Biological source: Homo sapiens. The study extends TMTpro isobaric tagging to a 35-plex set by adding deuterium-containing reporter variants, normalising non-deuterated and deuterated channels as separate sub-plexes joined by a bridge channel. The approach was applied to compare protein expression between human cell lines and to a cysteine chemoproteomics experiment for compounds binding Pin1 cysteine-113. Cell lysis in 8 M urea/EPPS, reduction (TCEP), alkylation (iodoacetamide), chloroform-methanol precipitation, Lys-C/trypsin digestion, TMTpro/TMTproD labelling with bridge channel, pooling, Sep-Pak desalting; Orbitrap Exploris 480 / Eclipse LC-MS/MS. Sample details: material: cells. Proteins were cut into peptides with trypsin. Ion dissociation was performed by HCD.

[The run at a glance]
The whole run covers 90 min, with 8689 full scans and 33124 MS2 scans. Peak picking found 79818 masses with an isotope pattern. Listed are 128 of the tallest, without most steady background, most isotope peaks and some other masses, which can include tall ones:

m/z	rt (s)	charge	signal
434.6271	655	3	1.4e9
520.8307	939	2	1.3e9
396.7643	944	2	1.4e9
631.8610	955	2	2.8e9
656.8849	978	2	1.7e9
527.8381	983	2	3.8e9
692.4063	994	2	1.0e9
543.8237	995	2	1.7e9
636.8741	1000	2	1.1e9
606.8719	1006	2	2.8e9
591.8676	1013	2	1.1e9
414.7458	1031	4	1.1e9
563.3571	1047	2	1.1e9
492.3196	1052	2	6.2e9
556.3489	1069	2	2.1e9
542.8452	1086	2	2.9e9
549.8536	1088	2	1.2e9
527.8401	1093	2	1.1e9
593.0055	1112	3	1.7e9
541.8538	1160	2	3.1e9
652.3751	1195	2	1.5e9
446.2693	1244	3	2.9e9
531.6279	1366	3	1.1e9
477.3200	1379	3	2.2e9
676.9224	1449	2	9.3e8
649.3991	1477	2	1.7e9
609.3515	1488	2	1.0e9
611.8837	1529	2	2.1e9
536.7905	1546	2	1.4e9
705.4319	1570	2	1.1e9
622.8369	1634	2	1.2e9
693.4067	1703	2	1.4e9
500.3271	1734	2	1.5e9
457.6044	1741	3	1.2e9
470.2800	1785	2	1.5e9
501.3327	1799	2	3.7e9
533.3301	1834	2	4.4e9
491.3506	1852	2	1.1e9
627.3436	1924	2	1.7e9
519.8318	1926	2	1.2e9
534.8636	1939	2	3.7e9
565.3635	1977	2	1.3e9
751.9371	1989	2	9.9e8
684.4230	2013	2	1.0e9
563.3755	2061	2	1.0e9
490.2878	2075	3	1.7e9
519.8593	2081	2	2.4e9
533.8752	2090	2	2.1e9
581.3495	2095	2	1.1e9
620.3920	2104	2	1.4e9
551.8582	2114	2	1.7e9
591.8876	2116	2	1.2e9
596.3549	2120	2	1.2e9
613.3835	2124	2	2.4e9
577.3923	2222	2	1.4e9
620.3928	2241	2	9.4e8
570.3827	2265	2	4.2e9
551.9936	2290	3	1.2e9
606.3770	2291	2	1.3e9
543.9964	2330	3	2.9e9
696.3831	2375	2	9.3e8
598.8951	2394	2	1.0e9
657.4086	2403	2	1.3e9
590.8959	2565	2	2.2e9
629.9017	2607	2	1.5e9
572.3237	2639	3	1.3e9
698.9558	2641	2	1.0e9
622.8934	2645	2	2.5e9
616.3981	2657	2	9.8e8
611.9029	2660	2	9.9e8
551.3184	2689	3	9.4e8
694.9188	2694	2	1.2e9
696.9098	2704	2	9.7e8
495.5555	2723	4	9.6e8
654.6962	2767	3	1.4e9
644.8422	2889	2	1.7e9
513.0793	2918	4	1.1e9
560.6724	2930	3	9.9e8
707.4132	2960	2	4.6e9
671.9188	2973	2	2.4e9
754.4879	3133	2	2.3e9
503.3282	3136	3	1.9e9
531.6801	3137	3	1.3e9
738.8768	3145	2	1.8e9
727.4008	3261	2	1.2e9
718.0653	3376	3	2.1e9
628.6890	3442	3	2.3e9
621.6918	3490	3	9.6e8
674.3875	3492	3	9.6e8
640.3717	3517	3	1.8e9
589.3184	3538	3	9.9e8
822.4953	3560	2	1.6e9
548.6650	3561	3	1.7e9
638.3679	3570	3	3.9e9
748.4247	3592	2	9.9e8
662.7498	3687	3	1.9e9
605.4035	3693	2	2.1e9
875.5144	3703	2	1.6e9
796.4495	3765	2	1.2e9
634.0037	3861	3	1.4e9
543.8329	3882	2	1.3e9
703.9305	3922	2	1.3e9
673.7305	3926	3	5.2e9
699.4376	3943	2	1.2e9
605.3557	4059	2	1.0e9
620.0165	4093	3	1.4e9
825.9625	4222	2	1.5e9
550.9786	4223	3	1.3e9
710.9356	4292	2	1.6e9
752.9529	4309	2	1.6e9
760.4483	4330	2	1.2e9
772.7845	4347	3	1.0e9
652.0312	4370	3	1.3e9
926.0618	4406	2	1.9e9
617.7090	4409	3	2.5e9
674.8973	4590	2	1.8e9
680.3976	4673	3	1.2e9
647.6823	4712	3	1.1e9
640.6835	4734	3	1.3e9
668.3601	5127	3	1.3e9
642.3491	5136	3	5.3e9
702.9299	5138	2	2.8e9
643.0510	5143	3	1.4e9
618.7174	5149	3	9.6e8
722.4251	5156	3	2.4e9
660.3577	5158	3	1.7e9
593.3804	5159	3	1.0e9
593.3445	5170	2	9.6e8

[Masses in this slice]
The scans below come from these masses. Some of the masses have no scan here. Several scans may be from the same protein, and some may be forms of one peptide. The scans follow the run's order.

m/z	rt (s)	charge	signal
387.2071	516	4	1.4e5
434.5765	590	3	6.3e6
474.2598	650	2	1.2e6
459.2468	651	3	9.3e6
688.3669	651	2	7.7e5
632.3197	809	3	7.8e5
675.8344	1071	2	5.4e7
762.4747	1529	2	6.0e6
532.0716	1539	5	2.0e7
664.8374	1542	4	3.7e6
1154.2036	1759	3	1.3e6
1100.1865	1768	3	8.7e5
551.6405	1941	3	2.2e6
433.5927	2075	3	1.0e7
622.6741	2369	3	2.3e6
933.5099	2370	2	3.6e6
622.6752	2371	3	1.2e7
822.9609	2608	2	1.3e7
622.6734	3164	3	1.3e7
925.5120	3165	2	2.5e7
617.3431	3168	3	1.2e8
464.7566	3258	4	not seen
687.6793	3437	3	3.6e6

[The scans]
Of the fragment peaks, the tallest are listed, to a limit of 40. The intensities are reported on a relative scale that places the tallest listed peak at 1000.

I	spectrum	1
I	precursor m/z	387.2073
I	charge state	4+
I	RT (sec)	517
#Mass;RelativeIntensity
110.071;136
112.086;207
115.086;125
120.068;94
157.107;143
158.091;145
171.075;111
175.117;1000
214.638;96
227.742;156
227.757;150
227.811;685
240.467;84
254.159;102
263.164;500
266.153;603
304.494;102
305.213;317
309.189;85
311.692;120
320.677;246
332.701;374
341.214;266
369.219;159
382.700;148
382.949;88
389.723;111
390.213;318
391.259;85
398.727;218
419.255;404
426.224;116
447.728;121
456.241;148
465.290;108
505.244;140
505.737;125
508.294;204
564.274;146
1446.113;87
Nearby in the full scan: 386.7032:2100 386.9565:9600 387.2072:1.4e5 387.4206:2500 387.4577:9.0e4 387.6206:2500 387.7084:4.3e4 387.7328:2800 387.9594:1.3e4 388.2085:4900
Assignments: 112.086 (immonium R-NH3); 157.107 (y1-H2O+); 158.091 (y1-NH3+); 175.117 (y1+); 214.638 (y3++); 227.811 (y5+++); 254.159 (int(RP)); 263.164 (y4++); 266.153 (y6+++); 304.494 (y7+++); 305.213 (whole tag); 332.701 (y5-NH3++); 341.214 (y5++); 382.700 (p-H2O++++); 382.949 (p-NH3++++); 389.723 (y6-H2O++); 390.213 (y6-NH3++); 391.259 (a1+); 398.727 (y6++); 419.255 (b1+); 447.728 (y7-NH3++); 456.241 (y7++); 505.244 (y8-NH3++); 508.294 (y4-NH3+); 564.274 (y9++)
Best match: [+304.2071]-NTDDDRPPRR (probable)

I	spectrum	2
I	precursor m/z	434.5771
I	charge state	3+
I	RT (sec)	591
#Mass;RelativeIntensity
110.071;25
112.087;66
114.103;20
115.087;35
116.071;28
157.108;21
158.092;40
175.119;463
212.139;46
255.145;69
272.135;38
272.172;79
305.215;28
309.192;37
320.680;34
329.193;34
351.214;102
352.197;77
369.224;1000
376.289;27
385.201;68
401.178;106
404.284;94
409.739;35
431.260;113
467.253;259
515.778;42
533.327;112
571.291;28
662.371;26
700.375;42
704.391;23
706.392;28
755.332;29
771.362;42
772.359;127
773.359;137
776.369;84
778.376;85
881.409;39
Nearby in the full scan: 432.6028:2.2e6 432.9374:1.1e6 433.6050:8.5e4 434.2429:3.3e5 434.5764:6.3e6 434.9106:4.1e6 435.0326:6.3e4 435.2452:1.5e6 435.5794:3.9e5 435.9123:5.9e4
Assignments: 112.087 (immonium R-NH3); 157.108 (y1-H2O+); 158.092 (y1-NH3+); 175.119 (y1+); 255.145 (y2-NH3+); 272.135 (int(RD)); 272.172 (y2+); 305.215 (whole tag); 320.680 (y5++); 351.214 (y3-H2O+); 352.197 (y3-NH3+); 369.224 (y3+); 376.289 (a1+); 385.201 (y6++); 401.178 (int(ERD)); 404.284 (b1+); 409.739 (b4++); 467.253 (b5++); 515.778 (b6++); 533.327 (b2+); 662.371 (b3+); 881.409 (y7-NH3+)
Best match: [+304.2071]-VEERDPPR (secure)

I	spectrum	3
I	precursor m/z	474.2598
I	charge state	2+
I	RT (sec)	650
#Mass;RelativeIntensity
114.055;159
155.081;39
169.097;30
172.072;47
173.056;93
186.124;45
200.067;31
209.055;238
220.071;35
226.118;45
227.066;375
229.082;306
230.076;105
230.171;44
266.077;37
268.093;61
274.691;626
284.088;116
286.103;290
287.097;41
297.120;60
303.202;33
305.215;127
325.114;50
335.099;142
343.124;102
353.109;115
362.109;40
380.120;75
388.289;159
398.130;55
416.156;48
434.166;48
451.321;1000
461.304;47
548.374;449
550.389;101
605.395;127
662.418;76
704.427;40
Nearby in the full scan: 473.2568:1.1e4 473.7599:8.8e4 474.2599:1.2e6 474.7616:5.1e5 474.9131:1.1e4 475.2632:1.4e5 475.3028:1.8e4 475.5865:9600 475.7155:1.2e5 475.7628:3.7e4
Assignments: 114.055 (b1+); 155.081 (int(GP)); 172.072 (int(GGG)); 173.056 (int(DG)); 229.082 (b2+); 230.076 (int(DGG)); 268.093 (b3-H2O+); 286.103 (b3+); 287.097 (int(DGGG)); 305.215 (whole tag); 325.114 (b4-H2O+); 343.124 (b4+); 451.321 (y1+); 548.374 (y2+); 605.395 (y3+); 662.418 (y4+)
Best match: [+42.0106]-ADGGGPK[+304.2071] (secure)

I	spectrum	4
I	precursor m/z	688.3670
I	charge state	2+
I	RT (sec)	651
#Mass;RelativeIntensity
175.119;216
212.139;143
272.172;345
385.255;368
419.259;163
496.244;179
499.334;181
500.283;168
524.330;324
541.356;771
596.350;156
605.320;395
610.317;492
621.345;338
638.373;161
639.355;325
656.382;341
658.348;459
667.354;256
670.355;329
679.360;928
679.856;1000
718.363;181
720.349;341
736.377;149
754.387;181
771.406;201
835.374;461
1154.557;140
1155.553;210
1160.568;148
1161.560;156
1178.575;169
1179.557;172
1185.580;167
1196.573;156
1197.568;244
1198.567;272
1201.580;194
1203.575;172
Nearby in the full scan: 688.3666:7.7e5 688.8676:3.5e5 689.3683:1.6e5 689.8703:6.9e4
Assignments: 175.119 (y1+); 272.172 (y2+); 385.255 (y3+); 419.259 (b1+); 496.244 (b6++); 524.330 (y4-NH3+); 541.356 (y4+); 605.320 (b3+); 638.373 (y5-H2O+); 639.355 (y5-NH3+); 656.382 (y5+); 679.360 (p-H2O++); 679.856 (p-NH3++); 720.349 (b4+); 754.387 (y6-NH3+); 771.406 (y6+); 835.374 (b5+)
Best match: [+304.2071]-NADDDRIPR (secure)

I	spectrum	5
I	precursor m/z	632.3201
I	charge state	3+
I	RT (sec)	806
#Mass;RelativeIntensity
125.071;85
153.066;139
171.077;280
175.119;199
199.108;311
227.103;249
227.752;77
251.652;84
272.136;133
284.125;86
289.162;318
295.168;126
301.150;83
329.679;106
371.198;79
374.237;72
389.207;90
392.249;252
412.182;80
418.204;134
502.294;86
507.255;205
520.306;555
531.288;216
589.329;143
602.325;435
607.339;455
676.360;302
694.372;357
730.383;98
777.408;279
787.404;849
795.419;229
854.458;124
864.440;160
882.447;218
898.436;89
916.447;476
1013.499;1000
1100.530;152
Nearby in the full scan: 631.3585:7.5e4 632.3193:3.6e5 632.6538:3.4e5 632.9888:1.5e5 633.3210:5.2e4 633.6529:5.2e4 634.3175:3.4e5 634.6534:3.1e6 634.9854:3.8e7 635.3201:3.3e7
Assignments: 175.119 (y1+); 199.108 (int(PE-CO)); 227.103 (int(PE)); 272.136 (y2-NH3+); 284.125 (int(PEG)); 289.162 (y2+); 392.249 (b1+); 412.182 (int(PEGQ)); 418.204 (y3+); 502.294 (b2-H2O+); 507.255 (y9++); 520.306 (b2+); 531.288 (y4+); 589.329 (b3-H2O+); 602.325 (y5+); 607.339 (b3+); 676.360 (b4-H2O+); 694.372 (b4+); 730.383 (y6+); 777.408 (b5-H2O+); 787.404 (y7+); 795.419 (b5+); 854.458 (a6+); 864.440 (b6-H2O+); 882.447 (b6+); 898.436 (y8-H2O+); 916.447 (y8+); 1013.499 (y9+); 1100.530 (y10+)
Best match: [+304.2071]-SQSSTSPEGQALENR (secure)

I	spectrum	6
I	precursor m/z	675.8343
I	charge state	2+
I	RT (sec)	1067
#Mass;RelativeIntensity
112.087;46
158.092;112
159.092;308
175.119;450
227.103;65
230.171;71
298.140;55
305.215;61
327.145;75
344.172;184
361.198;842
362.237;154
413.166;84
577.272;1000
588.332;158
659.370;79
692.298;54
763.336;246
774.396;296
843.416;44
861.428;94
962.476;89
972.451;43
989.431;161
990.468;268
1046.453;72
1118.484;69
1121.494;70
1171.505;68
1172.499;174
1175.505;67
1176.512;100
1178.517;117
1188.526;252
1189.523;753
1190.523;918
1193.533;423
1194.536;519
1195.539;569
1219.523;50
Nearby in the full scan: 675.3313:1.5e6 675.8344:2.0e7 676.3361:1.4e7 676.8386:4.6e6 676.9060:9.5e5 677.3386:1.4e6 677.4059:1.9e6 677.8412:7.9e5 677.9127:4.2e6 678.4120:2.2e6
Assignments: 112.087 (immonium R-NH3); 158.092 (y1-NH3+); 159.092 (immonium W); 175.119 (y1+); 227.103 (int(PE)); 298.140 (int(PEA)); 305.215 (whole tag); 344.172 (y2-NH3+); 361.198 (y2+); 362.237 (b1+); 413.166 (int(PEAD)); 577.272 (y4+); 588.332 (b3+); 659.370 (b4+); 692.298 (y5+); 763.336 (y6+); 774.396 (b5+); 843.416 (b6-H2O+); 861.428 (b6+); 962.476 (a7+); 972.451 (b7-H2O+); 989.431 (y8+); 990.468 (b7+)
Best match: [+304.2071]-GPEADSEWR (secure)

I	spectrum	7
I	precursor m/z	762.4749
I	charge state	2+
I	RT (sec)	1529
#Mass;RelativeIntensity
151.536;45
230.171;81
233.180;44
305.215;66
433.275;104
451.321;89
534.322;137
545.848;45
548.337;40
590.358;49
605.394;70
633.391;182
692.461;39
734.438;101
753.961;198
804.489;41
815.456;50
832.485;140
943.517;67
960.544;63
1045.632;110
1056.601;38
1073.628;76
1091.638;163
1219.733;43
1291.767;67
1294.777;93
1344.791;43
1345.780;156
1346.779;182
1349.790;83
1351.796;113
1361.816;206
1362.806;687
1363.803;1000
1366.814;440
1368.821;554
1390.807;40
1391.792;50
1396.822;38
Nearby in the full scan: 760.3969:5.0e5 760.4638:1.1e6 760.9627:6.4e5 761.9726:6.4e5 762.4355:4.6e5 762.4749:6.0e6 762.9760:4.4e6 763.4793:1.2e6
Assignments: 305.215 (whole tag); 451.321 (y1+); 545.848 (y6++); 590.358 (b2+); 692.461 (y3+); 753.961 (p-NH3++); 804.489 (a4+); 815.456 (b4-NH3+); 832.485 (b4+); 943.517 (b5-NH3+); 960.544 (b5+); 1045.632 (a6+); 1056.601 (b6-NH3+); 1073.628 (b6+)
Best match: [+304.2071]-ERLEQIK[+304.2071] (probable); [+304.2071]-ELREQLK[+304.2071] (outside chance)

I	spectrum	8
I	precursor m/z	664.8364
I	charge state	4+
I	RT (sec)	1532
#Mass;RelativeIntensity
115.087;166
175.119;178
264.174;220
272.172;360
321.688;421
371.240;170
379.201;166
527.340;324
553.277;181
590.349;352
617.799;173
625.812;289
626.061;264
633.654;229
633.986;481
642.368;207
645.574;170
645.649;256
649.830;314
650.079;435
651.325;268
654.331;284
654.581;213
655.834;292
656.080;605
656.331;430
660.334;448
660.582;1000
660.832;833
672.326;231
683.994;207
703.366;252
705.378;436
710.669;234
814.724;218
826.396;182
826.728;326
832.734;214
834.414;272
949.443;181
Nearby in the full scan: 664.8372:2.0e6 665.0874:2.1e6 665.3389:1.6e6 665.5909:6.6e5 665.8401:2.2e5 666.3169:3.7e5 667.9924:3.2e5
Assignments: 175.119 (y1+); 264.174 (y4++); 272.172 (y2+); 321.688 (y5++); 371.240 (y3+); 379.201 (y6++); 527.340 (y4+); 553.277 (b7++); 590.349 (b3+); 617.799 (b8++); 633.986 (b14+++); 642.368 (y5+); 651.325 (y16+++); 660.334 (p-H2O++++); 660.582 (p-NH3++++); 660.832 (p-NH3++++ isotope); 672.326 (b15+++); 703.366 (y12-NH3++); 705.378 (b4+); 710.669 (b16+++); 834.414 (b5+); 949.443 (b6+)
Best match: [+304.2071]-LGDDEDREPSLRPDDDRVPR (secure)

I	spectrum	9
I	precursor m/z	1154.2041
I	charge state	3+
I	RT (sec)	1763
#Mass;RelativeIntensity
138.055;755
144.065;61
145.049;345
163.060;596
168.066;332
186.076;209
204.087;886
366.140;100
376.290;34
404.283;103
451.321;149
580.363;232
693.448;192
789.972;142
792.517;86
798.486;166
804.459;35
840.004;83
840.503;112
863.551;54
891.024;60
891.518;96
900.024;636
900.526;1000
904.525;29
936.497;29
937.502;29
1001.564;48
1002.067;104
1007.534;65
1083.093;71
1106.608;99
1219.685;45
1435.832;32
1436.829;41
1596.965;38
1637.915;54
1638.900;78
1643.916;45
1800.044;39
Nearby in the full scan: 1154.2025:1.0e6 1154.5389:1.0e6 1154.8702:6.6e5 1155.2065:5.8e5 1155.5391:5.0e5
Assignments: 138.055 (HexNAc fragment); 144.065 (HexNAc fragment); 168.066 (HexNAc-2H2O); 186.076 (HexNAc-H2O); 204.087 (HexNAc); 366.140 (HexHexNAc); 376.290 (a1+); 404.283 (b1+); 451.321 (y1+); 580.363 (y2+); 693.448 (y3+); 792.517 (y4+); 798.486 (Y0++); 804.459 (b5+); 863.551 (y5+); 900.024 (Y1++); 900.526 (Y1++ isotope); 1001.564 (Y2++); 1002.067 (Y2++ isotope)
Best match: [+304.2071]-VN[+1864.6342]NTAVIEK[+304.2071] (probable)

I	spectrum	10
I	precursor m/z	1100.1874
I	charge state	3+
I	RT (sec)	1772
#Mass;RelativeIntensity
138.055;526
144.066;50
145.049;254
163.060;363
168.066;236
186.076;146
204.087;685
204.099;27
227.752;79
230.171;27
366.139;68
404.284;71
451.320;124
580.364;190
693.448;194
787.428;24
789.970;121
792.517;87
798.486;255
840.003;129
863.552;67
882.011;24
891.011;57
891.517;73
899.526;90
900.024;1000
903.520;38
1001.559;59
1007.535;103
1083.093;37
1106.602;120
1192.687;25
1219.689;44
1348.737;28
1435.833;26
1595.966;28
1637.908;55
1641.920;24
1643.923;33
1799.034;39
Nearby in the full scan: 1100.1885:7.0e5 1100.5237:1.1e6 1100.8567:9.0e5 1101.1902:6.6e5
Assignments: 138.055 (HexNAc fragment); 144.066 (HexNAc fragment); 168.066 (HexNAc-2H2O); 186.076 (HexNAc-H2O); 204.087 (HexNAc); 366.139 (HexHexNAc); 404.284 (b1+); 451.320 (y1+); 580.364 (y2+); 693.448 (y3+); 787.428 (b5-NH3+); 792.517 (y4+); 798.486 (Y0++); 863.552 (y5+); 900.024 (Y1++); 903.520 (b6+); 1001.559 (Y2++); 1192.687 (y8+); 1595.966 (Y0+); 1799.034 (Y1+)
Best match: [+304.2071]-VN[+1702.5813]NTAVIEK[+304.2071] (probable)

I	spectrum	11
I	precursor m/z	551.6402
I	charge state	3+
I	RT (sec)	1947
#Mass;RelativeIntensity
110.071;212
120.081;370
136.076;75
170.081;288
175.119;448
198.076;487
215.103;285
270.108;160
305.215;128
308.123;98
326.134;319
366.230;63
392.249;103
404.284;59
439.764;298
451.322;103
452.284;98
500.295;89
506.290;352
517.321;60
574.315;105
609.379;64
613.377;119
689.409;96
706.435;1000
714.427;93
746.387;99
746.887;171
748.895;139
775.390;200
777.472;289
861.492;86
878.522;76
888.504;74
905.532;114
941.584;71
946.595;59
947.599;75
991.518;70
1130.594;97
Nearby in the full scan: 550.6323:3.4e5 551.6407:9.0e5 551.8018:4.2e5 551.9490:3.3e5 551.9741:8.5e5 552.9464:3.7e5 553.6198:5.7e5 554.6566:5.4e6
Assignments: 120.081 (immonium F); 175.119 (y1+); 270.108 (int(PGD)); 305.215 (whole tag); 366.230 (y6++); 392.249 (b1+); 439.764 (y7++); 500.295 (y4-NH3+); 506.290 (b2+); 517.321 (y4+); 574.315 (y10++); 613.377 (y5-NH3+); 714.427 (y6-NH3+); 775.390 (b5+); 861.492 (y7-NH3+); 878.522 (y7+); 1130.594 (y10-NH3+)
Best match: [+304.2071]-SNPGDFTLSVRR (secure)

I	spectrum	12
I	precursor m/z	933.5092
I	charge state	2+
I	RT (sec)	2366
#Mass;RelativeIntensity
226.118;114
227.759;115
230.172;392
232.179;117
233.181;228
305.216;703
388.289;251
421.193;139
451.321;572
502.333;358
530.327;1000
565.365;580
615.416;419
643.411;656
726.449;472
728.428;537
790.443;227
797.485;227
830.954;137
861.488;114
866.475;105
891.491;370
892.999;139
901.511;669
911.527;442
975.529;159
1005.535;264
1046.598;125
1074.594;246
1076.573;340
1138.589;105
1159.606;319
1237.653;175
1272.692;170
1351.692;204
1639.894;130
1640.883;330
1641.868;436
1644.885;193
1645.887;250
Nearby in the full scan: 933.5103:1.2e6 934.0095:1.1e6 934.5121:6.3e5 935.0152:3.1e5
Assignments: 305.216 (whole tag); 451.321 (y1+); 502.333 (a2+); 530.327 (b2+); 565.365 (y2+); 615.416 (a3+); 643.411 (b3+); 726.449 (b4-CH4SO+); 728.428 (y3+); 790.443 (b4+); 797.485 (b5-CH4SO+); 861.488 (b5+); 891.491 (y4+); 901.511 (p-CH4SO++); 911.527 (b6-CH4SO+); 975.529 (b6+); 1005.535 (y5+); 1074.594 (b7-CH4SO+); 1076.573 (y6+); 1138.589 (b7+); 1159.606 (y7-CH4SO+); 1237.653 (b8-CH4SO+); 1272.692 (y8-CH4SO+); 1351.692 (b9-CH4SO+)
Best match: [+304.2071]-PQLM[+15.9949]ANYYNK[+304.2071] (secure)

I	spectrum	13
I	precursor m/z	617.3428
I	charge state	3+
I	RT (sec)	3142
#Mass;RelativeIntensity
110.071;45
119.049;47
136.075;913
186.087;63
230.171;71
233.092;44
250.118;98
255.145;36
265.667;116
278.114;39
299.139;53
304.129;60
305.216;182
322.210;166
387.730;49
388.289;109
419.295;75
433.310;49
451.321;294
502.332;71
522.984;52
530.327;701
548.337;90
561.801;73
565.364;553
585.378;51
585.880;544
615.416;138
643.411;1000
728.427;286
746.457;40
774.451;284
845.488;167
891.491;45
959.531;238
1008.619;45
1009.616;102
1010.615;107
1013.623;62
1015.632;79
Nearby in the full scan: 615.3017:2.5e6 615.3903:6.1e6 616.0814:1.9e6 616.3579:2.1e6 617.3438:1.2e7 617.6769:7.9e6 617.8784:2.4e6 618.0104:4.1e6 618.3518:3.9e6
Compared with scan 12, the neutral mass is about 16.00 Da lighter. Recurring here: scan 12's b2+, b3+, y1+, y2+, y3+ and y4+. Shifted by that mass: scan 12's b4+ to 774.451, b5+ to 845.488, b6+ to 959.531.
Assignments: 136.075 (immonium Y); 186.087 (int(AN)); 250.118 (int(NY-CO)); 278.114 (int(NY)); 305.216 (whole tag); 433.310 (y1-H2O+); 451.321 (y1+); 502.332 (a2+); 530.327 (b2+); 548.337 (y2-NH3+); 565.364 (y2+); 615.416 (a3+); 643.411 (b3+); 728.427 (y3+); 746.457 (a4+); 774.451 (b4+); 845.488 (b5+); 891.491 (y4+); 959.531 (b6+)
Best match: [+304.2071]-PQLMANYYNK[+304.2071] (secure)

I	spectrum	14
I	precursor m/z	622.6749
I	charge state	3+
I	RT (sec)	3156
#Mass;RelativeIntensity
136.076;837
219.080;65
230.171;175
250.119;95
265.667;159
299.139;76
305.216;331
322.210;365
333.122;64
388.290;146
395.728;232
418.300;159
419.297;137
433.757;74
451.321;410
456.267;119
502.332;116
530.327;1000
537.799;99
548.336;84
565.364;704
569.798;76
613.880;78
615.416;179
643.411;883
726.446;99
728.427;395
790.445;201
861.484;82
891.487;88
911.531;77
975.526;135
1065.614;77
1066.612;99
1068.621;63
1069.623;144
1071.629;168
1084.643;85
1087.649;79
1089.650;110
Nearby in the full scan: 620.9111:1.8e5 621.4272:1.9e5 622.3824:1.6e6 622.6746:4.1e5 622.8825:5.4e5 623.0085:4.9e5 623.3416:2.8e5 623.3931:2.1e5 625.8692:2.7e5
Same neutral mass as scan 12, in a different charge state, but 13 min later. Shared peaks include scan 12's b3+, b4+, b5+, b6+, y1+, y2+, y3+ and y4+.
Assignments: 136.076 (immonium Y); 219.080 (int(M[+15.9949]A)); 305.216 (whole tag); 333.122 (int(M[+15.9949]AN)); 451.321 (y1+); 502.332 (a2+); 530.327 (b2+); 548.336 (y2-NH3+); 565.364 (y2+); 615.416 (a3+); 643.411 (b3+); 726.446 (b4-CH4SO+); 728.427 (y3+); 790.445 (b4+); 861.484 (b5+); 891.487 (y4+); 911.531 (b6-CH4SO+); 975.526 (b6+)
Best match: [+304.2071]-PQLM[+15.9949]ANYYNK[+304.2071] (secure)

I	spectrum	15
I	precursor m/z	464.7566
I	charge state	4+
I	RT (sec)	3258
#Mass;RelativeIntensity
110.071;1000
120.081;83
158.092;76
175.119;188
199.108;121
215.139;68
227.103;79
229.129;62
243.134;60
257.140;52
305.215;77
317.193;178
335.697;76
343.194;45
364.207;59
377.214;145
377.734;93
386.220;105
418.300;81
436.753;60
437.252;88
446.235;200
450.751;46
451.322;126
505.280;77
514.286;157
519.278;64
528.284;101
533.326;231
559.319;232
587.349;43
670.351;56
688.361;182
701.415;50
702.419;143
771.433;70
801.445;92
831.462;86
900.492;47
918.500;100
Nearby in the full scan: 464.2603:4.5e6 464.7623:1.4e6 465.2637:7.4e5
Assignments: 110.071 (immonium H); 120.081 (immonium F); 158.092 (y1-NH3+); 175.119 (y1+); 215.139 (int(LE-CO)); 229.129 (y2-NH3+); 243.134 (int(LE)); 305.215 (whole tag); 317.193 (y3+); 335.697 (b3++); 377.214 (b4-H2O++); 386.220 (b4++); 418.300 (b1+); 446.235 (y4+); 450.751 (b5-H2O++); 519.278 (b6-H2O++); 528.284 (b6++); 533.326 (b2+); 559.319 (y5+); 670.351 (y6-H2O+); 688.361 (y6+); 771.433 (b4+); 801.445 (y7+); 900.492 (b5-H2O+); 918.500 (b5+)
Best match: [+304.2071]-LDHTFHLELEAAR (secure)

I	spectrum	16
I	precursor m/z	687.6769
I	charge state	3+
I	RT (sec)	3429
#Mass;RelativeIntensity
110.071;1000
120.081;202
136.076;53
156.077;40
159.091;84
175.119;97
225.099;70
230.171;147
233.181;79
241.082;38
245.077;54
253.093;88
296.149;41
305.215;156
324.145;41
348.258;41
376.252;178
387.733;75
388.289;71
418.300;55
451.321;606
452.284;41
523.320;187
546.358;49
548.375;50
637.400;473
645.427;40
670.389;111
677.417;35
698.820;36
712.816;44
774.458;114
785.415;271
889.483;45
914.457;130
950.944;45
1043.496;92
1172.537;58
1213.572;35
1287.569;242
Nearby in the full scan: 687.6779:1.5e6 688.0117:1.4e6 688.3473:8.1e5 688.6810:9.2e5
Assignments: 110.071 (immonium H); 120.081 (immonium F); 159.091 (immonium W); 225.099 (int(DH-CO)); 245.077 (int(DE)); 253.093 (int(DH)); 296.149 (int(HW-CO)); 305.215 (whole tag); 324.145 (int(HW)); 348.258 (a1+); 376.252 (b1+); 387.733 (y3++); 451.321 (y1+); 523.320 (b2+); 637.400 (y2+); 670.389 (b3+); 712.816 (b9++); 774.458 (y3+); 785.415 (b4+); 889.483 (y4+); 914.457 (b5+); 1043.496 (b6+); 1172.537 (b7+); 1287.569 (b8+)
Best match: [+304.2071]-AFFDEEEDHWK[+304.2071] (secure)

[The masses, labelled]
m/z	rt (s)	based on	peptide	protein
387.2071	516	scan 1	[+304.2071]-NTDDDRPPRR	EIF3A
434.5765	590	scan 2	[+304.2071]-VEERDPPR	EIF3A
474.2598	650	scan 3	[+42.0106]-ADGGGPK[+304.2071]	TMEM245
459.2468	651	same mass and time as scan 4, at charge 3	[+304.2071]-NADDDRIPR	EIF3A
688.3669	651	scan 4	[+304.2071]-NADDDRIPR	EIF3A
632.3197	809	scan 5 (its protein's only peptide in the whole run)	[+304.2071]-SQSSTSPEGQALENR	SH3BP5 (rests on one peptide)
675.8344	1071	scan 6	[+304.2071]-GPEADSEWR	EIF3A
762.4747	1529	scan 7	[+304.2071]-ERLEQIK[+304.2071]	EIF3A
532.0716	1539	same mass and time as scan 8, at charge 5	[+304.2071]-LGDDEDREPSLRPDDDRVPR	EIF3A
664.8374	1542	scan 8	[+304.2071]-LGDDEDREPSLRPDDDRVPR	EIF3A
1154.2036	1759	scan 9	[+304.2071]-VN[+1864.6342]NTAVIEK[+304.2071]	TMEM245
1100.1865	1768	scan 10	[+304.2071]-VN[+1702.5813]NTAVIEK[+304.2071]	TMEM245
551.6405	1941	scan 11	[+304.2071]-SNPGDFTLSVRR	PTPN11
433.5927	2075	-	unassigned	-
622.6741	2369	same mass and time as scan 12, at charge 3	[+304.2071]-PQLM[+15.9949]ANYYNK[+304.2071]	EIF3A
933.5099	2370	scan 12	[+304.2071]-PQLM[+15.9949]ANYYNK[+304.2071]	EIF3A
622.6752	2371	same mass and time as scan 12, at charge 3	[+304.2071]-PQLM[+15.9949]ANYYNK[+304.2071]	EIF3A
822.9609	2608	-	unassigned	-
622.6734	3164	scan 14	[+304.2071]-PQLM[+15.9949]ANYYNK[+304.2071]	EIF3A
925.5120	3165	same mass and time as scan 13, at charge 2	[+304.2071]-PQLMANYYNK[+304.2071]	EIF3A
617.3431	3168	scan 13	[+304.2071]-PQLMANYYNK[+304.2071]	EIF3A
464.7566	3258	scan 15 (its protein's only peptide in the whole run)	[+304.2071]-LDHTFHLELEAAR	SYDE1 (rests on one peptide)
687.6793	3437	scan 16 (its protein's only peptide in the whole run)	[+304.2071]-AFFDEEEDHWK[+304.2071]	KIF3B (rests on one peptide)

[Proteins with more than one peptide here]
- Scans 1, 2, 4, 6, 7, 8, 12, 13 and 14: 7 peptides of Eukaryotic translation initiation factor 3 subunit A (EIF3A, Q14152). These scans cover residues 269-278, 638-644, 902-910, 940-959, 991-1000, 1122-1130 and 1321-1328 of its 1382 residues.
- Scans 3, 9 and 10: 2 peptides of Transmembrane protein 245 (TMEM245, Q9H330). These scans cover residues 2-8 and 550-558 of its 879 residues.